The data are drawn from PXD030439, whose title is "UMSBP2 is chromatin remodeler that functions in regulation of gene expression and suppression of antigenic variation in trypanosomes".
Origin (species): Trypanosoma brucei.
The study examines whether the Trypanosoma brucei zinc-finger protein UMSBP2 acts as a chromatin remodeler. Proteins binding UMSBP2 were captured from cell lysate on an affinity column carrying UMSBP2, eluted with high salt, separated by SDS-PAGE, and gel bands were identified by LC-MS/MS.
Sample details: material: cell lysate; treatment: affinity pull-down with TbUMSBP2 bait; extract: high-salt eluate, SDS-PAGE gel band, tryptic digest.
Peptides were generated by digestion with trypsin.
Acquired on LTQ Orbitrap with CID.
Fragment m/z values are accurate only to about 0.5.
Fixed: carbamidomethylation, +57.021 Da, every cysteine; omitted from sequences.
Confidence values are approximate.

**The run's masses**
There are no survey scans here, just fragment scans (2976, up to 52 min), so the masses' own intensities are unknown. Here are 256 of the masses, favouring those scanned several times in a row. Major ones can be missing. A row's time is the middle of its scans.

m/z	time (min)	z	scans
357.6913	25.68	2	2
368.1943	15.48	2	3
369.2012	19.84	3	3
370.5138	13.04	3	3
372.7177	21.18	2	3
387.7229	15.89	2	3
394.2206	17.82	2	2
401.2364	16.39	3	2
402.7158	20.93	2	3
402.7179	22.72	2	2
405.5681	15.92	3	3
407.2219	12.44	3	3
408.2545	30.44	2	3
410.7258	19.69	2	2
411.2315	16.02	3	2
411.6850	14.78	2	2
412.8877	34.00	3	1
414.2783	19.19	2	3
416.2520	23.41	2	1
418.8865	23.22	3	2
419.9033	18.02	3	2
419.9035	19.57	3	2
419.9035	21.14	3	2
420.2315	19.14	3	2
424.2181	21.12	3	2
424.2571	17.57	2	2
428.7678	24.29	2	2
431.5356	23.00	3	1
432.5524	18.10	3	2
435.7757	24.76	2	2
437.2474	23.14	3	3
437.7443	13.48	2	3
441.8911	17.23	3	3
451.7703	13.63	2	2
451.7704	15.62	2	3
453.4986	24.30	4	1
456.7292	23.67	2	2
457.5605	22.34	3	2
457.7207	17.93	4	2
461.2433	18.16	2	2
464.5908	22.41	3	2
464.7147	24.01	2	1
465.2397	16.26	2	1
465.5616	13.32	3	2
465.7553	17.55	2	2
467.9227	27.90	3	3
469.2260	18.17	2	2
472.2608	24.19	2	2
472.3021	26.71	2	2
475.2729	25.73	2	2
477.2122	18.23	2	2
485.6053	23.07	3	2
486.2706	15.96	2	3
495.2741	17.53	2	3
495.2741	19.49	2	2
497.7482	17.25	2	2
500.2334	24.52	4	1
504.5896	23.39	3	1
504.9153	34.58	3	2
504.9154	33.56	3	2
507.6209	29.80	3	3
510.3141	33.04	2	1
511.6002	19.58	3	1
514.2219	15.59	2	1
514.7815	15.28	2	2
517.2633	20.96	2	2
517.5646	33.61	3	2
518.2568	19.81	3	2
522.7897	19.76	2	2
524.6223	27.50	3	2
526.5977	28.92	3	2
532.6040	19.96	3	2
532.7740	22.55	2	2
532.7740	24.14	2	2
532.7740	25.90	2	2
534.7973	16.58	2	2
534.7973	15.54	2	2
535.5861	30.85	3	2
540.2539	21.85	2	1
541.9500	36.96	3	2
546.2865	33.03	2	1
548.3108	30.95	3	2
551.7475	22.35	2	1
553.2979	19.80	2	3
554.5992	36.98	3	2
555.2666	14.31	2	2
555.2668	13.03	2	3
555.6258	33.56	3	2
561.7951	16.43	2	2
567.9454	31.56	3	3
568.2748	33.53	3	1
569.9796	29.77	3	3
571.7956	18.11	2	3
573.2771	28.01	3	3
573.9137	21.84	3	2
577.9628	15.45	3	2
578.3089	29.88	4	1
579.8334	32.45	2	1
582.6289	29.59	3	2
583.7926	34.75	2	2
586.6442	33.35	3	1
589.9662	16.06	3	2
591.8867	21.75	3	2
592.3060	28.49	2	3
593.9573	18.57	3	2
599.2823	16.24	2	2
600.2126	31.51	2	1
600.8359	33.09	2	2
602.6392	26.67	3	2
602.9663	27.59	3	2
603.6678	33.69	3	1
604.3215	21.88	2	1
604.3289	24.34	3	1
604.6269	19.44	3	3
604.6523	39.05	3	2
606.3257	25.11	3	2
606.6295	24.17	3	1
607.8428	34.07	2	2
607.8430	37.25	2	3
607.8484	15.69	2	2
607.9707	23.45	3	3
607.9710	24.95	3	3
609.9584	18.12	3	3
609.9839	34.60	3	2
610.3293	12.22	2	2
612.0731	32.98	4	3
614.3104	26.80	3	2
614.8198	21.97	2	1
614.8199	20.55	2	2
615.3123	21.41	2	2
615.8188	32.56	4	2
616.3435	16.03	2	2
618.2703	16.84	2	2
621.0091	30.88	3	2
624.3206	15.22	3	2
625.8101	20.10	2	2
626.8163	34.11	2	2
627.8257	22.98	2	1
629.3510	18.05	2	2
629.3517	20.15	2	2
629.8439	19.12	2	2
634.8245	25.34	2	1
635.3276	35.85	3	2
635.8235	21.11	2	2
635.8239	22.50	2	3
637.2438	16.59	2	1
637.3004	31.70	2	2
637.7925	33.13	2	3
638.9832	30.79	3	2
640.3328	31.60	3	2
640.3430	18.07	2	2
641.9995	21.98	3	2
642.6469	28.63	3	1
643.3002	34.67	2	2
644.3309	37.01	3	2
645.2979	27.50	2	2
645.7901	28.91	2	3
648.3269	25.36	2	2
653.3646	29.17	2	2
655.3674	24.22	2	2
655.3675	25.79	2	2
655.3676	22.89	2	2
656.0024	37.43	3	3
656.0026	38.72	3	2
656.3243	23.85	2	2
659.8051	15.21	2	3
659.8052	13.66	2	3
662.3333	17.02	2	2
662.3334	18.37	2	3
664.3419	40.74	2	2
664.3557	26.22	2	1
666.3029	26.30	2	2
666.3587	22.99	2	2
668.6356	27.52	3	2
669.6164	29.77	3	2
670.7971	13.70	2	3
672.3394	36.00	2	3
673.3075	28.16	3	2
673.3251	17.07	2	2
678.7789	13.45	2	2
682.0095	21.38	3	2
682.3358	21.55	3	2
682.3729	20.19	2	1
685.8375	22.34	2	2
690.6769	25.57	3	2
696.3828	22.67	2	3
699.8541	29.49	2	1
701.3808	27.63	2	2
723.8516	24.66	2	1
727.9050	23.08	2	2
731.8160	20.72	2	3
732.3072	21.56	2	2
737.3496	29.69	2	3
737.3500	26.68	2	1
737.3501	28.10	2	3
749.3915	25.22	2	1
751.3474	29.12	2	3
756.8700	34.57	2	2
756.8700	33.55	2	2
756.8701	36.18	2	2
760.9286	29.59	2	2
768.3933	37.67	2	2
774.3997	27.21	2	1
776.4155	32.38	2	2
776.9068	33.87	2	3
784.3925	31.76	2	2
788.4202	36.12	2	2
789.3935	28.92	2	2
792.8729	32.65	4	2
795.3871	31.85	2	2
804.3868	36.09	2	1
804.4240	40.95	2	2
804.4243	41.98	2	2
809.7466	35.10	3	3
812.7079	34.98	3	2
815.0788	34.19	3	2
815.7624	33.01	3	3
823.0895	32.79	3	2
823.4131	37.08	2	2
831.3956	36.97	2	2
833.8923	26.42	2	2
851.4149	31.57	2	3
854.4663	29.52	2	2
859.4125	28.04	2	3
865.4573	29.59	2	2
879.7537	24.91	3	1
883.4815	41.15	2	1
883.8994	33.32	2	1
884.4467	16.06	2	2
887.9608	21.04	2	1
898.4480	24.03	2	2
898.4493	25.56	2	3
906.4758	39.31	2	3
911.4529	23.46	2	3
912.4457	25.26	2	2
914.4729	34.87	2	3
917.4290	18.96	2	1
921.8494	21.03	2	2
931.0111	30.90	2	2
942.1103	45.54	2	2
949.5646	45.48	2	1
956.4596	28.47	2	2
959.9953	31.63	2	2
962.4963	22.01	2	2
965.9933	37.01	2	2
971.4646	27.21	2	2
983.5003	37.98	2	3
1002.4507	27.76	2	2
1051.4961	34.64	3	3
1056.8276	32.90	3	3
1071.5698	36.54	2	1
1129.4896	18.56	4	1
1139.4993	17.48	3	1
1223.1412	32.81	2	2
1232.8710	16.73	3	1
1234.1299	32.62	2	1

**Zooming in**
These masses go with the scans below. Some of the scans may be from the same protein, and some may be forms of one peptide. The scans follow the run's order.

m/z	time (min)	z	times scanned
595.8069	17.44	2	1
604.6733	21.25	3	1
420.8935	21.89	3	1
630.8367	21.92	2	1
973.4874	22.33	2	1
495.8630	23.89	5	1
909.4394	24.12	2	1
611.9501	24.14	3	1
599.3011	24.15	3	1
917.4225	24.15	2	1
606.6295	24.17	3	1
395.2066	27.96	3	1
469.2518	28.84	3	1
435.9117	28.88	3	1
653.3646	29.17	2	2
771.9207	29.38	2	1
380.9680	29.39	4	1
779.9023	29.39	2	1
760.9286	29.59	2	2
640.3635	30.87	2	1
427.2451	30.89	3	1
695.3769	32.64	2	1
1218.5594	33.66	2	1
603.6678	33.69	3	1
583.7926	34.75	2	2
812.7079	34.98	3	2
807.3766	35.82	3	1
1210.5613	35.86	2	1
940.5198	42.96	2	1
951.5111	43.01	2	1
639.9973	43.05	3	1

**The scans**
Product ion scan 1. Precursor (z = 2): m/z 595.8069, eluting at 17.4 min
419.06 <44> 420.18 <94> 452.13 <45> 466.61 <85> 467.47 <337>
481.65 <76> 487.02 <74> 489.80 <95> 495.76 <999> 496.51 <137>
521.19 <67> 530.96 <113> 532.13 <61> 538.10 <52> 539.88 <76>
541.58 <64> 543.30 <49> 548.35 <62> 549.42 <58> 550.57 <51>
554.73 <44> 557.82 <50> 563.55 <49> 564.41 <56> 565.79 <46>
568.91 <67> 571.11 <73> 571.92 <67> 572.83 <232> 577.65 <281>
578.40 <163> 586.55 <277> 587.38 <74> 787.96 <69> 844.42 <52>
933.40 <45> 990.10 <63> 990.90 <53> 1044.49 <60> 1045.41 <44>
Matched peaks:
mz,ion
420.18,y3
548.35,y4
933.40,y7
467.47,y7++
495.76,y8++
1044.49,b9
586.55,precursor-H2O++
1045.41,b9 iso1
Candidate sequences: {"SLGPCKQCIK": "95%"}

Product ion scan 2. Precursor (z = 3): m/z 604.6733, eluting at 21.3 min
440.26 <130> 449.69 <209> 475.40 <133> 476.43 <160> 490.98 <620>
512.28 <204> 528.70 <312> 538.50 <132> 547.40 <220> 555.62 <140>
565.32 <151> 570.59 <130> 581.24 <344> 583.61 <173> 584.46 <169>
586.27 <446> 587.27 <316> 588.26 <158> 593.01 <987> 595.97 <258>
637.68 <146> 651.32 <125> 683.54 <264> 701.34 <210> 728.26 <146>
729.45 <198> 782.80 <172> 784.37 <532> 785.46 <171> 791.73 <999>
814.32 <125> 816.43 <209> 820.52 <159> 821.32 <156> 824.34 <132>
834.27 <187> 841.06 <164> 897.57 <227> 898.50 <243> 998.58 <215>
Matched peaks:
mz,ion
475.40,y5
784.37,y8
897.57,y9
998.58,y10
791.73,y15++
528.70,y15+++
820.52,y16++
581.24,y17+++
701.34,b7
565.32,b11++
490.98,y10-H2O++
547.40,y11-H2O++ or y16+++
785.46,y8 iso1
Candidate sequences: {"ATGKTQNITITAHGGLTK": "99%"}

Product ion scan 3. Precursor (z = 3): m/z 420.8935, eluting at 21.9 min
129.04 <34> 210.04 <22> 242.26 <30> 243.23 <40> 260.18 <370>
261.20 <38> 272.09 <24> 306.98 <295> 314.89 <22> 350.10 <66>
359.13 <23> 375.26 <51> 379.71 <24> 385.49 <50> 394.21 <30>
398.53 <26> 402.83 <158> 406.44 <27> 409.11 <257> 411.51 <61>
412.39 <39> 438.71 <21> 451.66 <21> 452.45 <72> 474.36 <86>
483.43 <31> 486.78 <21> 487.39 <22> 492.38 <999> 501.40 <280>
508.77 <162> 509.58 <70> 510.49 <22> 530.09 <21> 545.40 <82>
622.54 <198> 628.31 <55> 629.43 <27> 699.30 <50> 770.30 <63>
Matched peaks:
mz,ion
260.18,y2
375.26,y3
474.36,y4
545.40,y5
486.78,y9++
394.21,b7++
501.40,b9++
242.26,y2-H2O
243.23,y2-NH3
272.09,b2-NH3
492.38,b9-H2O++
Candidate sequences: {"QCIKDAAVDLK": "99%"}

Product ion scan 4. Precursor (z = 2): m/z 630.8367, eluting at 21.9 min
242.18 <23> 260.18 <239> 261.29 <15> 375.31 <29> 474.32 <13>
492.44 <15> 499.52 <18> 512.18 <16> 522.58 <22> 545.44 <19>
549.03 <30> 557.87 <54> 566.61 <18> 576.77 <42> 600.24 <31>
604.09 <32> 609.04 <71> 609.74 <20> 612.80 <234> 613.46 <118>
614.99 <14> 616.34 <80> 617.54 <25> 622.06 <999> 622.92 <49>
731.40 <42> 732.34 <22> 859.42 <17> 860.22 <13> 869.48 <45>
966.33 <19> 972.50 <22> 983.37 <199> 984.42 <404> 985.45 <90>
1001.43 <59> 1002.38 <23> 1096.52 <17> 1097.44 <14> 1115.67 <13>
The same neutral mass as scan 3, at another charge and at about the same time. Recurring here: scan 3's y2, y3 and y4.
Matched peaks:
mz,ion
260.18,y2
375.31,y3
474.32,y4
616.34,y6
731.40,y7
972.50,y9
1001.43,b9
242.18,y2-H2O
869.48,b8-NH3
983.37,b9-H2O
984.42,b9-NH3
1096.52,b10-H2O
622.06,precursor-H2O++
617.54,y6 iso1
732.34,y7 iso1
985.45,b9-NH3 iso1
1002.38,b9 iso1
Candidate sequences: {"QCIKDAAVDLK": "99%"}

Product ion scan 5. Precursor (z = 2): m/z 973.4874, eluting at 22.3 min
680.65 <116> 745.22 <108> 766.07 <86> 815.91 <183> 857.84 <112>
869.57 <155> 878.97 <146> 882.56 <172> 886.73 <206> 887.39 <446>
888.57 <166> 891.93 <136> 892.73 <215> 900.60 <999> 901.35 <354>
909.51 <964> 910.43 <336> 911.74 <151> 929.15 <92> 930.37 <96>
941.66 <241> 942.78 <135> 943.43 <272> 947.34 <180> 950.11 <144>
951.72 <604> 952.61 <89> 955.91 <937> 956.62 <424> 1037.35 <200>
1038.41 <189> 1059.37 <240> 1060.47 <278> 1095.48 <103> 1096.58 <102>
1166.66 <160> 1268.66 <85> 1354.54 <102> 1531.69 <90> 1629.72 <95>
Matched peaks:
mz,ion
887.39,y8
1095.48,y10
1166.66,y11
1354.54,y13
909.51,y17++
1059.37,b10
1629.72,b15
900.60,b17++ or y17-H2O++
888.57,y8 iso1
Candidate sequences: {"KSQTFSTAADNQTQVGIK with a sodium ion in place of a proton (+21.982 Da); the site is not settled": "40%"}

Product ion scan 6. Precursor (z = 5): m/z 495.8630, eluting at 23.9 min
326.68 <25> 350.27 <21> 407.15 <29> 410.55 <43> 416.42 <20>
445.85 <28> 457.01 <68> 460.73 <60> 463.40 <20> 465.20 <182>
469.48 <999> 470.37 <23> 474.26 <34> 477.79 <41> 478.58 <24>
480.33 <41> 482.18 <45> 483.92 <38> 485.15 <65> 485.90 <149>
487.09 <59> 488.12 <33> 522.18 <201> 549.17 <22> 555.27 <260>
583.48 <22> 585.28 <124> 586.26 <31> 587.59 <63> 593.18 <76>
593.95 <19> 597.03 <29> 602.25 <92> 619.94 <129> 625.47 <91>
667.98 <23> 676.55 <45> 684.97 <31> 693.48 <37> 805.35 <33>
Matched peaks: none
Candidate sequences: none found

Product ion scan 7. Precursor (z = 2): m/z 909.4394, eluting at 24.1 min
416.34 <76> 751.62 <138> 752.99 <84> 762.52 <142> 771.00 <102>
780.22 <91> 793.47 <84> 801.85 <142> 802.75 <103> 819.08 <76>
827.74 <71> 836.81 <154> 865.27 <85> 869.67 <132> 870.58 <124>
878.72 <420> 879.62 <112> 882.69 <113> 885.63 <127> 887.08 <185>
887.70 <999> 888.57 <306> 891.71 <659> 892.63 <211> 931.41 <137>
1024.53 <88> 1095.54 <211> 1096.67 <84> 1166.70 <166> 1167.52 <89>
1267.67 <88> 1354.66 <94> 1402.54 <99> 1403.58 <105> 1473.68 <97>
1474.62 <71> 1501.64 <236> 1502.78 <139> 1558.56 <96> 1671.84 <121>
Matched peaks:
mz,ion
416.34,y4
887.70,y8
1024.53,y9
1095.54,y10
1166.70,y11
1267.67,y12
1354.66,y13
751.62,y14++
801.85,y15++
931.41,b9
1402.54,b13
1558.56,b15
1671.84,b16
1473.68,a14
1501.64,y14 or b14
888.57,y8 iso1
1096.67,y10 iso1
1167.52,y11 iso1
1403.58,b13 iso1
Candidate sequences: {"SQTFSTAADNQTQVGIK with a sodium ion in place of a proton (+21.982 Da); the site is not settled": "90%"}

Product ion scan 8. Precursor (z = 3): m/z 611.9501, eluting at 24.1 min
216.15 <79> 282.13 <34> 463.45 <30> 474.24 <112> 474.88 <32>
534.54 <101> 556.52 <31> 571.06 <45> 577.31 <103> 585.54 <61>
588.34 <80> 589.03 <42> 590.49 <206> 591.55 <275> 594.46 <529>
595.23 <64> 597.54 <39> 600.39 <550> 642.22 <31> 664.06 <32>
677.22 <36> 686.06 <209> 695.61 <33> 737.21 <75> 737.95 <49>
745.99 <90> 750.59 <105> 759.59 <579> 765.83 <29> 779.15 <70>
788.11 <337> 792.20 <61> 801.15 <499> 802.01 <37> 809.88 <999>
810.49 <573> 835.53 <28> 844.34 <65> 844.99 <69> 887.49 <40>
Matched peaks:
mz,ion
887.49,y8
556.52,y10++
591.55,y11++
642.22,y12++
686.06,y13++
809.88,y15++
216.15,b2
474.24,b9++
788.11,b15++
844.34,b16++
835.53,b16-H2O++
750.59,b14-H2O++ or y14-H2O++
759.59,y14++ or b14++
Candidate sequences: {"SQTFSTAADNQTQVGIK and a calcium ion in place of two protons (+37.947 Da), position not fixed by the fragments": "40%"}

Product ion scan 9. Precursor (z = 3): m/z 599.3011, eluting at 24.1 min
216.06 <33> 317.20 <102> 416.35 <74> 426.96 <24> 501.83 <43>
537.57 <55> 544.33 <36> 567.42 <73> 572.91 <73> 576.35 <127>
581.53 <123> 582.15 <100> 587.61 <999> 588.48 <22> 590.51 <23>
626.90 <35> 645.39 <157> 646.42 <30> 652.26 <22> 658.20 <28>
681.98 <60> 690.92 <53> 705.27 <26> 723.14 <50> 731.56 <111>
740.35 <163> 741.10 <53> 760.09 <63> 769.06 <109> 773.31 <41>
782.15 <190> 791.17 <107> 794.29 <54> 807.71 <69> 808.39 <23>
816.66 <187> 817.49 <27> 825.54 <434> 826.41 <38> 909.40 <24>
Compared with scan 7, the neutral mass is about 21.98 Da lighter. The peaks in common include that scan's y4. Shifted by that mass, divided by the ion's charge: that scan's b9 to 909.40, y15++ to 791.17.
Matched peaks:
mz,ion
416.35,y4
544.33,y5
645.39,y6
773.31,y7
501.83,y9++
537.57,y10++
572.91,y11++
791.17,y15++
216.06,b2
652.26,b6
794.29,b8
909.40,b9
576.35,b11++
626.90,b12++
690.92,b13++
769.06,b15++
825.54,b16++
782.15,y15-H2O++
705.27,b7-H2O
816.66,b16-H2O++
317.20,y3 or b3
731.56,b14-H2O++ or y14-H2O++
740.35,y14++ or b14++
646.42,y6 iso1
Candidate sequences: {"SQTFSTAADNQTQVGIK": "99%"}

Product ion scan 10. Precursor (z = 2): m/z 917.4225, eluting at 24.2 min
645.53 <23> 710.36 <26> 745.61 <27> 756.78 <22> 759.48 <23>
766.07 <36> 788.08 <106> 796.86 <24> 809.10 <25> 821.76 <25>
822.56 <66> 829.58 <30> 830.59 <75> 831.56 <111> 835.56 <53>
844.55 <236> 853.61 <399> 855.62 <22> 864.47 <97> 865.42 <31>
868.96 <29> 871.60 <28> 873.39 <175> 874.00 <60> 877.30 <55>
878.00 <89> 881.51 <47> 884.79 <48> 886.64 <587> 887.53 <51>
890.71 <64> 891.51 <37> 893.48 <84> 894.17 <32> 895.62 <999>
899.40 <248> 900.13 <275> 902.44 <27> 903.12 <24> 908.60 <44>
Matched peaks:
mz,ion
645.53,y6
Candidate sequences: {"SQTFSTAADNQTQVGIK + a calcium ion in place of two protons (+37.947 Da) (site open)": "30%"}

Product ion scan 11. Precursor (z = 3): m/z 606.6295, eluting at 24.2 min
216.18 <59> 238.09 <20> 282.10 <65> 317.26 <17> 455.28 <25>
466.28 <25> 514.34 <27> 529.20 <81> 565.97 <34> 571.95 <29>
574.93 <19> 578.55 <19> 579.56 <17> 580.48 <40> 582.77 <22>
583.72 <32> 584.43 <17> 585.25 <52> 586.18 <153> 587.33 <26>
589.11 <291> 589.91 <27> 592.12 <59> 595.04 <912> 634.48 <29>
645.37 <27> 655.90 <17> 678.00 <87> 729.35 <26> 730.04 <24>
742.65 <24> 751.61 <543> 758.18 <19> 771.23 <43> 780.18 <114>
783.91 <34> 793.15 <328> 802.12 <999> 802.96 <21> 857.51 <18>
Matched peaks: none
Candidate sequences: no peptide assigned

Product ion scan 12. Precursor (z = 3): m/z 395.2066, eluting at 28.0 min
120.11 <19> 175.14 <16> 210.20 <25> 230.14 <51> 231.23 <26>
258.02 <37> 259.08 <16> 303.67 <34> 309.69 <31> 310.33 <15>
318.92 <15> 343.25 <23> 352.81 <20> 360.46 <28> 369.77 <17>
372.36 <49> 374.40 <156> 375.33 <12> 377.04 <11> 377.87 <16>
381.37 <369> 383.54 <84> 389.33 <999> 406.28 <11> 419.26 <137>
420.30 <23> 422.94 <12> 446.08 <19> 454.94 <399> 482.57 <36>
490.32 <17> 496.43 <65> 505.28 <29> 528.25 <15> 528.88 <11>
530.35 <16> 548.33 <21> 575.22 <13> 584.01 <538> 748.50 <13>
Matched peaks:
mz,ion
419.26,y3
210.20,y3++
548.33,y4
381.37,y6++
454.94,y7++
303.67,y7+++
383.54,b6++
505.28,b8++
372.36,y6-H2O++
258.02,b2-H2O
309.69,b5-H2O++
374.40,b6-H2O++
496.43,b8-H2O++
389.33,precursor-H2O+++
420.30,y3 iso1
Candidate sequences: {"QFFGREPFR": "99%"}

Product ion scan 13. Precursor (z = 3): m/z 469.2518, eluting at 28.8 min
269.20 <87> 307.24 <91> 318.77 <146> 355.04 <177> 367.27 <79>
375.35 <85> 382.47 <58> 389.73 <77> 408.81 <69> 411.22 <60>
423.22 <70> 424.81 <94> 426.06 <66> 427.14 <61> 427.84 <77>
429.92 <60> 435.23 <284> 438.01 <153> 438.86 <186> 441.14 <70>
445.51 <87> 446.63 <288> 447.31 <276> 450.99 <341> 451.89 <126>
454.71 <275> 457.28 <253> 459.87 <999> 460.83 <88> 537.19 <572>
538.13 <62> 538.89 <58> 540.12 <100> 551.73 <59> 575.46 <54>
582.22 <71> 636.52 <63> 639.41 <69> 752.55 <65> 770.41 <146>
Matched peaks:
mz,ion
423.22,y3
537.19,y5
269.20,y5++
318.77,y6++
375.35,y7++
424.81,y8++
582.22,y11++
770.41,b7
435.23,b8++
441.14,b4-H2O
454.71,b9-H2O++
538.13,y5 iso1
Candidate sequences: {"EISEVVLVGGM[Oxidation]TR": "99%"}

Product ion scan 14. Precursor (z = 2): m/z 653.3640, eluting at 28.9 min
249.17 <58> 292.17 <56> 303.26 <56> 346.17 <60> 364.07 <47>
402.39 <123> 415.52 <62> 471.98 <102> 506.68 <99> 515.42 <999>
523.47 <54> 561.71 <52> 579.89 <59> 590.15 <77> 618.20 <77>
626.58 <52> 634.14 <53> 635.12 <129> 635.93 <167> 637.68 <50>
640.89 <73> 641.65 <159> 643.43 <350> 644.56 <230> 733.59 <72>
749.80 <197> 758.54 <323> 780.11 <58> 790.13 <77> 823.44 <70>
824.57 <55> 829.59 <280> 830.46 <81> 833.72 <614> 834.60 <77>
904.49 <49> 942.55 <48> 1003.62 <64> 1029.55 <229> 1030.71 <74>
Matched peaks:
mz,ion
303.26,y2
402.39,y3
515.42,y4
643.43,y5
758.54,y6
829.59,y7
415.52,y7++
942.55,y8
471.98,y8++
1029.55,y9
579.89,y10++
904.49,b8
1003.62,b9
346.17,b3-H2O
249.17,a2
830.46,y7 iso1
1030.71,y9 iso1
Candidate sequences: {"FESLADKLVQR": "99%"}

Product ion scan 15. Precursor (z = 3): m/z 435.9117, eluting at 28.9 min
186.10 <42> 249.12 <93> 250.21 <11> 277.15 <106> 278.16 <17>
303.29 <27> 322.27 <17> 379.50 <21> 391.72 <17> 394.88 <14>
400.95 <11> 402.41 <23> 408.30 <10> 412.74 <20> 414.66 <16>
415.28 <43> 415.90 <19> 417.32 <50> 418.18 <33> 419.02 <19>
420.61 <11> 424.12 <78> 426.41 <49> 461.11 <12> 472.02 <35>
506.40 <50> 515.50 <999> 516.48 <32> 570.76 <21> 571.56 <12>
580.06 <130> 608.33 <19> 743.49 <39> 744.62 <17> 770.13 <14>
Same neutral mass as scan 14, in a different charge state and at about the same time. Recurring here: that scan's y2, y3, y7++, y8++ and y10++.
Matched peaks:
mz,ion
303.29,y2
402.41,y3
415.28,y7++
472.02,y8++
580.06,y10++
277.15,b2
506.40,y9-H2O++
249.12,a2
515.50,y4 or y9++
Candidate sequences: {"FESLADKLVQR": "99%"}

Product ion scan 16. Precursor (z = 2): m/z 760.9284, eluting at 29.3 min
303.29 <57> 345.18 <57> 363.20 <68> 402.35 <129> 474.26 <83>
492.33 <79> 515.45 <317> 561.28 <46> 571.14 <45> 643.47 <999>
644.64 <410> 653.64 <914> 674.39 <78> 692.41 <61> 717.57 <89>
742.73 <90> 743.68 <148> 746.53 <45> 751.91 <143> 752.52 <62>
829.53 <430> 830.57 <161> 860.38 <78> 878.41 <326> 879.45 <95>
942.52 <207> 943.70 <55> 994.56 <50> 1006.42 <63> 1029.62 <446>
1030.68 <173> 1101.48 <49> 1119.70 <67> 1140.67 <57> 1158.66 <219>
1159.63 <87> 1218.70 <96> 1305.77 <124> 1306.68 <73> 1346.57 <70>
Relative to scan 14, this peptide measures about 215.13 Da heavier. The peaks in common include that scan's y2, y3, y5, y7, y8 and y9. Shifted by that mass: scan 14's b8 to 1119.70 (b10 here), b9 to 1218.70 (b11 here).
Matched peaks:
mz,ion
303.29,y2
402.35,y3
643.47,y5
829.53,y7
942.52,y8
1029.62,y9
1158.66,y10
1305.77,y11
653.64,y11++
717.57,y12++
363.20,b3
492.33,b4
692.41,b6
878.41,b8
1006.42,b9
1119.70,b10
1218.70,b11
1140.67,y10-H2O
345.18,b3-H2O
474.26,b4-H2O
561.28,b5-H2O
674.39,b6-H2O
746.53,b7-NH3
860.38,b8-H2O
515.45,y4 or y9++
751.91,precursor-H2O++
644.64,y5 iso1
830.57,y7 iso1
879.45,b8 iso1
943.70,y8 iso1
1030.68,y9 iso1
1159.63,y10 iso1
1306.68,y11 iso1
Candidate sequences: {"SKFESLADKLVQR": "99%"}

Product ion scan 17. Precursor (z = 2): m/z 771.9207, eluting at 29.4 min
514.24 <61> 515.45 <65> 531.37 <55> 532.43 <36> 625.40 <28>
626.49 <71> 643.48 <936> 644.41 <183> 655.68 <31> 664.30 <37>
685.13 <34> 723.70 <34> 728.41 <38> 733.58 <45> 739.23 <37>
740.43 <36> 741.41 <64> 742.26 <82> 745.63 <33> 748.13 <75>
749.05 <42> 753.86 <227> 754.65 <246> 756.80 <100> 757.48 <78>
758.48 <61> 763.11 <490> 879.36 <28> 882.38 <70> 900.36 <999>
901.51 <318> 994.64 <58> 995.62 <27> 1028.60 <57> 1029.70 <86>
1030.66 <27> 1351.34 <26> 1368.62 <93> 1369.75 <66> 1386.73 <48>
Against scan 16, the neutral mass is about 21.98 Da heavier. Recurring here: scan 16's y5 and y9. Shifted by that mass, divided by the ion's charge: that scan's b4 to 514.24, b8 to 900.36, b9 to 1028.60, y12++ to 728.41.
Matched peaks:
mz,ion
643.48,y5
1029.70,y9
728.41,y12++
514.24,b4
900.36,b8
1028.60,b9
1368.62,b12
625.40,y5-H2O
626.49,y5-NH3
741.41,y6-NH3
882.38,b8-H2O
757.48,a7
763.11,precursor-H2O++
644.41,y5 iso1
901.51,b8 iso1
1030.66,y9 iso1
1369.75,b12 iso1
Candidate sequences: {"SKFESLADKLVQR + a sodium ion in place of a proton (+21.982 Da) (site open)": "90%"}

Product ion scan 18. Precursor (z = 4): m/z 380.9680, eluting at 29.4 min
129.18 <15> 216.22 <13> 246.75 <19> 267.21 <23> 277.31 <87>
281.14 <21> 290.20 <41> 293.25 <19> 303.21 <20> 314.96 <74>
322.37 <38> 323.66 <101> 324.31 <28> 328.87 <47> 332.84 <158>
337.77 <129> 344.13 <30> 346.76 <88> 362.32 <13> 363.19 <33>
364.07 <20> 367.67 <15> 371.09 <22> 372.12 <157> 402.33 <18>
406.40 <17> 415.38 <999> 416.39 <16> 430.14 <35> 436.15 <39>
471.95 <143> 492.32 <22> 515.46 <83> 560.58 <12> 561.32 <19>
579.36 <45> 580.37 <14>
Compared with scan 15, the neutral mass is about 215.13 Da heavier. Recurring here: that scan's y7++ and y8++. Moved by the same mass: scan 15's b2 to 492.32 (b4 here).
Matched peaks:
mz,ion
322.37,y5++
415.38,y7++
277.31,y7+++
471.95,y8++
363.19,b3
492.32,b4
579.36,b5
290.20,b5++
346.76,b6++
337.77,b6-H2O++
515.46,y4 or y9++
580.37,b5 iso1
Candidate sequences: {"SKFESLADKLVQR": "99%"}

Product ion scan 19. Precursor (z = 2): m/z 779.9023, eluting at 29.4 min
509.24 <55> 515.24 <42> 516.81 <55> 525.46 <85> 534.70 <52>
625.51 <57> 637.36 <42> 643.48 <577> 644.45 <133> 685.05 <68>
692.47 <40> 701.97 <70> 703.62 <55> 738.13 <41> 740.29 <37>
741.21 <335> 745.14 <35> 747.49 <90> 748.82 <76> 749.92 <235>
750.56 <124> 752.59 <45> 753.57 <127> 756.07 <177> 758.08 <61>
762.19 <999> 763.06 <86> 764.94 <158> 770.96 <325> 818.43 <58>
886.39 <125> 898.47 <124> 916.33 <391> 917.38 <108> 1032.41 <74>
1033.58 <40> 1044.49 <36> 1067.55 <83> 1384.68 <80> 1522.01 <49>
Compared with scan 16, this peptide measures about 37.95 Da heavier. The peaks in common include that scan's b6 and y5. Moved by the same mass: scan 16's b8 to 916.33, b9 to 1044.49, y9 to 1067.55.
Matched peaks:
mz,ion
515.24,y4
643.48,y5
1067.55,y9
692.47,b6
916.33,b8
1044.49,b9
1384.68,b12
625.51,y5-H2O
525.46,y9-H2O++
898.47,b8-H2O
770.96,precursor-H2O++
644.45,y5 iso1
917.38,b8 iso1
Candidate sequences: {"SKFESLADKLVQR plus a calcium ion in place of two protons (+37.947 Da), site not determined": "90%"}

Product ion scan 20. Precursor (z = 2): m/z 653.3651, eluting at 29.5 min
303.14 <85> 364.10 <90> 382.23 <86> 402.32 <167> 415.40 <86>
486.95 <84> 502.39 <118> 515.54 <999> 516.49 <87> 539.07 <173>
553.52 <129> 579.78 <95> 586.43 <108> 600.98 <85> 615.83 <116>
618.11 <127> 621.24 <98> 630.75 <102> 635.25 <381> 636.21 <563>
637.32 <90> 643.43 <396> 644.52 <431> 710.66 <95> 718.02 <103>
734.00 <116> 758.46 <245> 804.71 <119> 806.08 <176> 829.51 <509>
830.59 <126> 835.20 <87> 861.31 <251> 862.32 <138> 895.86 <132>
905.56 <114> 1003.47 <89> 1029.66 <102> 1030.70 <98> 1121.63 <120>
Same precursor as scan 14. The peaks in common include scan 14's y2, y3, y5, y6, y7, y7++, y9 and y10++.
Matched peaks:
mz,ion
303.14,y2
402.32,y3
643.43,y5
758.46,y6
829.51,y7
415.40,y7++
1029.66,y9
579.78,y10++
364.10,b3
1003.47,b9
502.39,b9++
515.54,y9++ or y4
644.52,precursor-H2O++
830.59,y7 iso1
Candidate sequences: {"FESLADKLVQR": "99%"}

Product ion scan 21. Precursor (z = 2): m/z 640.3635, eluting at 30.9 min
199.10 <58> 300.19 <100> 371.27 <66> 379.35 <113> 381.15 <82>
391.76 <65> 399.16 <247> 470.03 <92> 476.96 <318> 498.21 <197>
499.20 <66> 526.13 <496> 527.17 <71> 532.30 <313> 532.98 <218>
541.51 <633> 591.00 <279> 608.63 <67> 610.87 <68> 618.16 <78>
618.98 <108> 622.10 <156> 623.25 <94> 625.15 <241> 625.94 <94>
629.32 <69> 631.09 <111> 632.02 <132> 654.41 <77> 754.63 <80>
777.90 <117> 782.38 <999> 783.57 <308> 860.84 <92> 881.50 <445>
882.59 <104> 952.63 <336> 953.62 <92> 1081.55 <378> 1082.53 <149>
Matched peaks:
mz,ion
379.35,y3
526.13,y4
654.41,y5
782.38,y6
391.76,y6++
881.50,y7
952.63,y8
476.96,y8++
1081.55,y9
541.51,y9++
591.00,y10++
199.10,b2
399.16,b4
498.21,b5
532.30,y9-H2O++
381.15,b4-H2O
300.19,a3
371.27,a4
631.09,precursor-H2O++
499.20,b5 iso1
527.17,y4 iso1
783.57,y6 iso1
882.59,y7 iso1
953.62,y8 iso1
1082.53,y9 iso1
Candidate sequences: {"VVEAVKQFFGR": "99%"}

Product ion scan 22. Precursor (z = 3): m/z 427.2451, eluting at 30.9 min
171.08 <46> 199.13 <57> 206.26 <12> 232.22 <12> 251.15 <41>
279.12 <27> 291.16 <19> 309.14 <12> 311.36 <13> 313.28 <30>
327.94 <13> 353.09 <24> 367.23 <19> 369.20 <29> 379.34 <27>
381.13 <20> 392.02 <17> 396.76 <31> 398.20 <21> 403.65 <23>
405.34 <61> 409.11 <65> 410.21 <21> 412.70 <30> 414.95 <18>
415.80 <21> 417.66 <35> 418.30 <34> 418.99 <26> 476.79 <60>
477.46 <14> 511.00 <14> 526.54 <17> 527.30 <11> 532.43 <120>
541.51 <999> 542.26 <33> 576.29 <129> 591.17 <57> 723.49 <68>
Same neutral mass as scan 21, at another charge and at about the same time. The peaks in common include that scan's b2, y3, y8++ and y9++.
Matched peaks:
mz,ion
379.34,y3
476.79,y8++
541.51,y9++
199.13,b2
532.43,y9-H2O++
381.13,b4-H2O
171.08,a2
Candidate sequences: {"VVEAVKQFFGR": "99%"}

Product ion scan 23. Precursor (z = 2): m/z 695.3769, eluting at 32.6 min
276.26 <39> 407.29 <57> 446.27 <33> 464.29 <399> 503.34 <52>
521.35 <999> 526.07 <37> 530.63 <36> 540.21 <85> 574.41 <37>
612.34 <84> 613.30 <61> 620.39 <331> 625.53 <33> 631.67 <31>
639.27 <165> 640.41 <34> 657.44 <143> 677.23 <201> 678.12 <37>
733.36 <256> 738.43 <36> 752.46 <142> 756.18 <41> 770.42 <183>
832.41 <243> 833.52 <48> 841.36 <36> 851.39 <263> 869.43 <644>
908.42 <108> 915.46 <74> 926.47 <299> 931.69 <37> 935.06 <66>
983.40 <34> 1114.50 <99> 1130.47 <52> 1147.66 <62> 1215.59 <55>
Against scan 13, the neutral mass is about 15.99 Da lighter. Recurring here: that scan's b7. Shifted by that mass, divided by the ion's charge: scan 13's y3 to 407.29, y5 to 521.35, y11++ to 574.41.
Matched peaks:
mz,ion
276.26,y2
407.29,y3
464.29,y4
521.35,y5
620.39,y6
733.36,y7
832.41,y8
931.69,y9
1147.66,y11
574.41,y11++
657.44,b6
770.42,b7
869.43,b8
926.47,b9
983.40,b10
1114.50,b11
1215.59,b12
446.27,y4-H2O
503.34,y5-H2O
1130.47,y11-NH3
540.21,b5-H2O
639.27,b6-H2O
752.46,b7-H2O
851.39,b8-H2O
908.42,b9-H2O
640.41,b6-H2O iso1
833.52,y8 iso1
Candidate sequences: {"EISEVVLVGGMTR": "99%"}

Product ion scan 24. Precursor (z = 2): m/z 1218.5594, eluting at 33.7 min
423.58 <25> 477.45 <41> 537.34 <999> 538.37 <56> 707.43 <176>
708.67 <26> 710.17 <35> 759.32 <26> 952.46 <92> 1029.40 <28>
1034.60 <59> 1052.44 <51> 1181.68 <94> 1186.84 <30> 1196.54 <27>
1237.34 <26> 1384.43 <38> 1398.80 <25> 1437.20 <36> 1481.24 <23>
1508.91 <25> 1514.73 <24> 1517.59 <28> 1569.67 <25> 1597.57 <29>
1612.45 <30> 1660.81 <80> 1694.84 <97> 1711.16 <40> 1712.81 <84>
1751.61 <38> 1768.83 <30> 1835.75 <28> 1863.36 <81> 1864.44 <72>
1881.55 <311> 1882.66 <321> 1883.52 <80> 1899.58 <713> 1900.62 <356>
Matched peaks:
mz,ion
537.34,y5
707.43,y7
1034.60,y10
1181.68,y11
1660.81,y15
952.46,y17++
1517.59,b13
759.32,b7-NH3
1052.44,b9-H2O
1237.34,b11-H2O
1384.43,b12-H2O
1712.81,b15-NH3
1768.83,b16-H2O
538.37,y5 iso1
Candidate sequences: {"EMASDNQM[Oxidation]M[Oxidation]GQFDLVGIPPAPR": "80%", "EM[Oxidation]ASDNQM[Oxidation]MGQFDLVGIPPAPR": "5%", "EM[Oxidation]ASDNQMM[Oxidation]GQFDLVGIPPAPR": "5%"}

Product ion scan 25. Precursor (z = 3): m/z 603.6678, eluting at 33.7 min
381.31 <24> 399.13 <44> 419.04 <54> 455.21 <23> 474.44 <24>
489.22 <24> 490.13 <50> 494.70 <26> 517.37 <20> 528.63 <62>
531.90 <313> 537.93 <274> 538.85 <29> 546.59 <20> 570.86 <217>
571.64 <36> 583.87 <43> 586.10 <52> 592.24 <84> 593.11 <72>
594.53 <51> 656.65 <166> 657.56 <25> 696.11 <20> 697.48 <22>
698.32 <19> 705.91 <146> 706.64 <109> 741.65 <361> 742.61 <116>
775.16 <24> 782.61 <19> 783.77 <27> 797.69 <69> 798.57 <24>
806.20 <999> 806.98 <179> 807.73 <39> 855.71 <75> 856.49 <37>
Compared with scan 21, the neutral mass is about 529.27 Da heavier. Recurring here: that scan's b4. Moved by the same mass, divided by the ion's charge: scan 21's y6++ to 656.65 (y10++ here), y8++ to 741.65 (y12++ here), y9++ to 806.20 (y13++ here).
Matched peaks:
mz,ion
592.24,y9++
656.65,y10++
705.91,y11++
741.65,y12++
806.20,y13++
537.93,y13+++
570.86,y14+++
399.13,b4
696.11,b12++
Candidate sequences: {"VVEAVKQFFGREPFR": "99%"}

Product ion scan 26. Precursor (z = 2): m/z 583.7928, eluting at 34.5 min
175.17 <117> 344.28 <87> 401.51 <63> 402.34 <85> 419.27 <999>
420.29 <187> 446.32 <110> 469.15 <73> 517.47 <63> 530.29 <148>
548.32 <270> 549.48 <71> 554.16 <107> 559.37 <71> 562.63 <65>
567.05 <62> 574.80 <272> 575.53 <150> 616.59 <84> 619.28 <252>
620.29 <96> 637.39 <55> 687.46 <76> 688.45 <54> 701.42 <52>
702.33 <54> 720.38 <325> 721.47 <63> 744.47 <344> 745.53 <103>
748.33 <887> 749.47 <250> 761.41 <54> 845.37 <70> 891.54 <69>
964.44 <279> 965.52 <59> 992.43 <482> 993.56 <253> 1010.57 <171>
Matched peaks:
mz,ion
175.17,y1
419.27,y3
548.32,y4
761.41,y6
619.28,b5
748.33,b6
845.37,b7
992.43,b8
530.29,y4-H2O
687.46,y5-NH3
891.54,y7-NH3
720.38,a6
964.44,a8
574.80,precursor-H2O++
420.29,y3 iso1
549.48,y4 iso1
620.29,b5 iso1
749.47,b6 iso1
993.56,b8 iso1
Candidate sequences: {"[Gln->pyro-Glu]-QFFGREPFR": "99%"}

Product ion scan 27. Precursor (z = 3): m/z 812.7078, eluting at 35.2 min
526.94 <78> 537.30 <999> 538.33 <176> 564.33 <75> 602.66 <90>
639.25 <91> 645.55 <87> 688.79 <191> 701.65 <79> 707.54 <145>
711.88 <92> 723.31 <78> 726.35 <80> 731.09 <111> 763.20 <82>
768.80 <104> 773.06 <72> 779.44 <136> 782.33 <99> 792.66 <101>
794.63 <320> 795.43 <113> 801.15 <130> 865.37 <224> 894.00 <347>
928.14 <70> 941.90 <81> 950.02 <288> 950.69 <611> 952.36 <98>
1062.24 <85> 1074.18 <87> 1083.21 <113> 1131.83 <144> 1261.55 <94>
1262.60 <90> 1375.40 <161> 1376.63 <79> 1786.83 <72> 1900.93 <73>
Matched peaks:
mz,ion
537.30,y5
707.54,y7
952.36,y17++
564.33,b10++
701.65,b12++
865.37,b15++
1786.83,b16
894.00,b16++
950.69,b17++
1083.21,b20++
1131.83,b21++
1074.18,b20-H2O++
538.33,y5 iso1
Candidate sequences: {"EMASDNQM[Oxidation]M[Oxidation]GQFDLVGIPPAPR": "25%", "EM[Oxidation]ASDNQM[Oxidation]MGQFDLVGIPPAPR": "20%", "EM[Oxidation]ASDNQMM[Oxidation]GQFDLVGIPPAPR": "15%"}

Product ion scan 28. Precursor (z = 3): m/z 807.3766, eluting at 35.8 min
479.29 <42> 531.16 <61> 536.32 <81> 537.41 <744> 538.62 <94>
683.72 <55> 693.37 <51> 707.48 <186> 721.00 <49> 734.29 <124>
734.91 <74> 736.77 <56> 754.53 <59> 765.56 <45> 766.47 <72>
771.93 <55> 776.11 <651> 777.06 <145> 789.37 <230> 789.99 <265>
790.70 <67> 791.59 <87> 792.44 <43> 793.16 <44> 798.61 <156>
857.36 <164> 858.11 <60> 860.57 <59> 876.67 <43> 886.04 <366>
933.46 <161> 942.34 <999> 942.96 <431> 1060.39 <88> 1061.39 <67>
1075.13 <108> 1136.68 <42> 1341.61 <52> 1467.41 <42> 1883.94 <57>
Matched peaks:
mz,ion
537.41,y5
707.48,y7
776.11,b7
857.36,b15++
886.04,b16++
1883.94,b17
942.34,b17++
1075.13,b20++
789.37,y8-NH3
933.46,b17-H2O++
777.06,b7 iso1
Candidate sequences: {"EMASDNQMM[Oxidation]GQFDLVGIPPAPR": "20%", "EMASDNQM[Oxidation]MGQFDLVGIPPAPR": "20%", "EM[Oxidation]ASDNQMMGQFDLVGIPPAPR": "15%"}

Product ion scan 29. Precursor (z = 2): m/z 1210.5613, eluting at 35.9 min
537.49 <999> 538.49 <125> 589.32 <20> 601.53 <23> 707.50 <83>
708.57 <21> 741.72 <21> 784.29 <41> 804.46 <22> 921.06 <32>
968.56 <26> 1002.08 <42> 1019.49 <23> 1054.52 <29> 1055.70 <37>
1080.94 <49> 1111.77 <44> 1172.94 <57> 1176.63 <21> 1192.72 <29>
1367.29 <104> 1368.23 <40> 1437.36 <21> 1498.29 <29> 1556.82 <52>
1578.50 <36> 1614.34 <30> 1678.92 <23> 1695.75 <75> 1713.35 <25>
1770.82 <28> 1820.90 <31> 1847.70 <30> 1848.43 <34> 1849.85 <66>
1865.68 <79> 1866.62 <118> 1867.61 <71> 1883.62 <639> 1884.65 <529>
Matched peaks:
mz,ion
537.49,y5
707.50,y7
1054.52,b9
1770.82,b16
1883.62,b17
1695.75,b15-H2O
1866.62,b17-NH3
538.49,y5 iso1
708.57,y7 iso1
1867.61,b17-NH3 iso1
1884.65,b17 iso1
Candidate sequences: {"EMASDNQM[Oxidation]MGQFDLVGIPPAPR": "45%", "EMASDNQMM[Oxidation]GQFDLVGIPPAPR": "40%"}

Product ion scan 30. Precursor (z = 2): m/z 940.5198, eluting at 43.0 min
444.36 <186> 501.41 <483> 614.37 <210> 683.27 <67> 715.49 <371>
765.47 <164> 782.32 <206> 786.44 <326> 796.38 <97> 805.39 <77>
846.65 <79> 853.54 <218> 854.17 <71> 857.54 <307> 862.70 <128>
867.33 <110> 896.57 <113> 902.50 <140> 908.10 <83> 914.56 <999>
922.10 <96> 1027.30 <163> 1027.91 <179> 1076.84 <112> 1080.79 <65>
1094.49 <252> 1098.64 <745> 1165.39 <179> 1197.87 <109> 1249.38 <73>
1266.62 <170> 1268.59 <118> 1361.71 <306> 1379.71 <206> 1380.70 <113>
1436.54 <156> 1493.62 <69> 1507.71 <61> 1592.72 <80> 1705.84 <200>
Matched peaks:
mz,ion
444.36,y4
501.41,y5
614.37,y6
715.49,y7
786.44,y8
857.54,y9
914.56,y10
1098.64,y12
1197.87,y13
1268.59,y14
805.39,y17++
862.70,y18++
683.27,b7
782.32,b8
1094.49,b12
1165.39,b13
1266.62,b14
1379.71,b15
1436.54,b16
1493.62,b17
1592.72,b18
1705.84,b19
896.57,y10-H2O
1080.79,y12-H2O
796.38,y17-H2O++
765.47,b8-NH3
1249.38,b14-NH3
1361.71,b15-H2O
853.54,b9 or y18-H2O++
1380.70,b15 iso1
Candidate sequences: {"GVNPDEAVALGAATLGGVLR": "99%"}

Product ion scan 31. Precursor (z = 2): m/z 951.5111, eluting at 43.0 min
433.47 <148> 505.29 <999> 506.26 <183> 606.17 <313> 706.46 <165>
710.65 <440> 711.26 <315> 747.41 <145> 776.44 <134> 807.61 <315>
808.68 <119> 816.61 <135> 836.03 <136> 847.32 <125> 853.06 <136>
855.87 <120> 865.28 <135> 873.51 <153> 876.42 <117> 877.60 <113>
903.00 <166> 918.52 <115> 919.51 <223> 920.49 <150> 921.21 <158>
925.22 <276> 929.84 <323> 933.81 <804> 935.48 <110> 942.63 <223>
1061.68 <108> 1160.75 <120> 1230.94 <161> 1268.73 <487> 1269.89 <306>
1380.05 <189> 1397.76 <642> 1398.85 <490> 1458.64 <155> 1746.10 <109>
Matched peaks: none
Candidate sequences: unassigned

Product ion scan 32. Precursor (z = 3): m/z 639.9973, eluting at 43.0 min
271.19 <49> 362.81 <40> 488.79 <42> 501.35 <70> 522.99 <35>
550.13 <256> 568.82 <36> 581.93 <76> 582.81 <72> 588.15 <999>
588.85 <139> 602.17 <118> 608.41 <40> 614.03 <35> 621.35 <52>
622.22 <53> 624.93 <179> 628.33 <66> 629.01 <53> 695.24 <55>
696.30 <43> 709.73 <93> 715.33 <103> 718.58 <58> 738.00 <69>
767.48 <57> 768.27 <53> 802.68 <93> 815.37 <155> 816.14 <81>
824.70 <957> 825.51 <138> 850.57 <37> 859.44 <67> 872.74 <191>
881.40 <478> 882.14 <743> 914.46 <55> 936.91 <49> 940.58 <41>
Matched peaks:
mz,ion
501.35,y5
715.33,y7
914.46,y10
550.13,y12++
718.58,y15++
824.70,y17++
881.40,y18++
602.17,b13++
738.00,b16++
815.37,y17-H2O++
872.74,b19++ or y18-H2O++
Candidate sequences: {"GVNPDEAVALGAATLGGVLR plus a calcium ion in place of two protons (+37.947 Da), site not determined": "40%"}

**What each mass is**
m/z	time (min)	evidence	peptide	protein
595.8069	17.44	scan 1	SLGPCKQCIK	Tb06.4F7.750
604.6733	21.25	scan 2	ATGKTQNITITAHGGLTK	Tb06.4F7.750
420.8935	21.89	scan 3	QCIKDAAVDLK	Tb06.4F7.750
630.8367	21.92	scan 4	QCIKDAAVDLK	Tb06.4F7.750
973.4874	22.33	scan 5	KSQTFSTAADNQTQVGIK, carrying a sodium ion in place of a proton (+21.982 Da) at an undetermined site (only a guess)	Tb06.4F7.750, if the peptide is right
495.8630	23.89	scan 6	unassigned	-
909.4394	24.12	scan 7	SQTFSTAADNQTQVGIK plus a sodium ion in place of a proton (+21.982 Da), site not determined	Tb06.4F7.750
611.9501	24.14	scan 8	SQTFSTAADNQTQVGIK plus a calcium ion in place of two protons (+37.947 Da), site not determined (only a guess)	Tb06.4F7.750, if the peptide is right
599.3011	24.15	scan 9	SQTFSTAADNQTQVGIK	Tb06.4F7.750
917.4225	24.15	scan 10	SQTFSTAADNQTQVGIK and a calcium ion in place of two protons (+37.947 Da), position not fixed by the fragments (only a guess)	Tb06.4F7.750, if the peptide is right
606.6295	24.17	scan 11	unassigned	-
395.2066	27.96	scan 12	QFFGREPFR	Tb06.4F7.750
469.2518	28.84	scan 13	EISEVVLVGGM[Oxidation]TR	Tb06.4F7.750
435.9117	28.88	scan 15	FESLADKLVQR	Tb06.4F7.750
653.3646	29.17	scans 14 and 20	FESLADKLVQR	Tb06.4F7.750
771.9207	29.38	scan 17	SKFESLADKLVQR with a sodium ion in place of a proton (+21.982 Da) (unlocalised)	Tb06.4F7.750
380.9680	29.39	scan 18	SKFESLADKLVQR	Tb06.4F7.750
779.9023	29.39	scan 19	SKFESLADKLVQR with a calcium ion in place of two protons (+37.947 Da); the site is not settled	Tb06.4F7.750
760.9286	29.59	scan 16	SKFESLADKLVQR	Tb06.4F7.750
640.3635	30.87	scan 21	VVEAVKQFFGR	Tb06.4F7.750
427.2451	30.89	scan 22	VVEAVKQFFGR	Tb06.4F7.750
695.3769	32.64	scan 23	EISEVVLVGGMTR	Tb06.4F7.750
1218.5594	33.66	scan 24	EMASDNQM[Oxidation]M[Oxidation]GQFDLVGIPPAPR (site uncertain)	Tb06.4F7.750
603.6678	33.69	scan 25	VVEAVKQFFGREPFR	Tb06.4F7.750
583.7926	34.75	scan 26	[Gln->pyro-Glu]-QFFGREPFR	Tb06.4F7.750
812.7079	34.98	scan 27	EMASDNQM[Oxidation]M[Oxidation]GQFDLVGIPPAPR (only a guess)	Tb06.4F7.750, if the peptide is right
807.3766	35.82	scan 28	EMASDNQMM[Oxidation]GQFDLVGIPPAPR (only a guess)	Tb06.4F7.750, if the peptide is right
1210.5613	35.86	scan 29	EMASDNQM[Oxidation]MGQFDLVGIPPAPR (site uncertain)	Tb06.4F7.750
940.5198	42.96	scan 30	GVNPDEAVALGAATLGGVLR	Tb06.4F7.750
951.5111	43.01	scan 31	unassigned	-
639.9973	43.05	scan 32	GVNPDEAVALGAATLGGVLR with a calcium ion in place of two protons (+37.947 Da); the site is not settled (only a guess)	Tb06.4F7.750, if the peptide is right

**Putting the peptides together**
- Scans 1, 2, 3, 4, 7, 9, 12, 13, 14, 15, 16, 17, 18, 19, 20, 21, 22, 23, 24, 25, 26, 29 and 30: 12 peptides of Heat shock 70 kDa protein, mitochondrial, putative (Tb06.4F7.750, Q585X3). These scans cover residues 323-365, 369-403, 443-459, 466-487 and 512-529 of its 657 residues. Scans 5, 8, 10, 27, 28 and 32 may belong here too.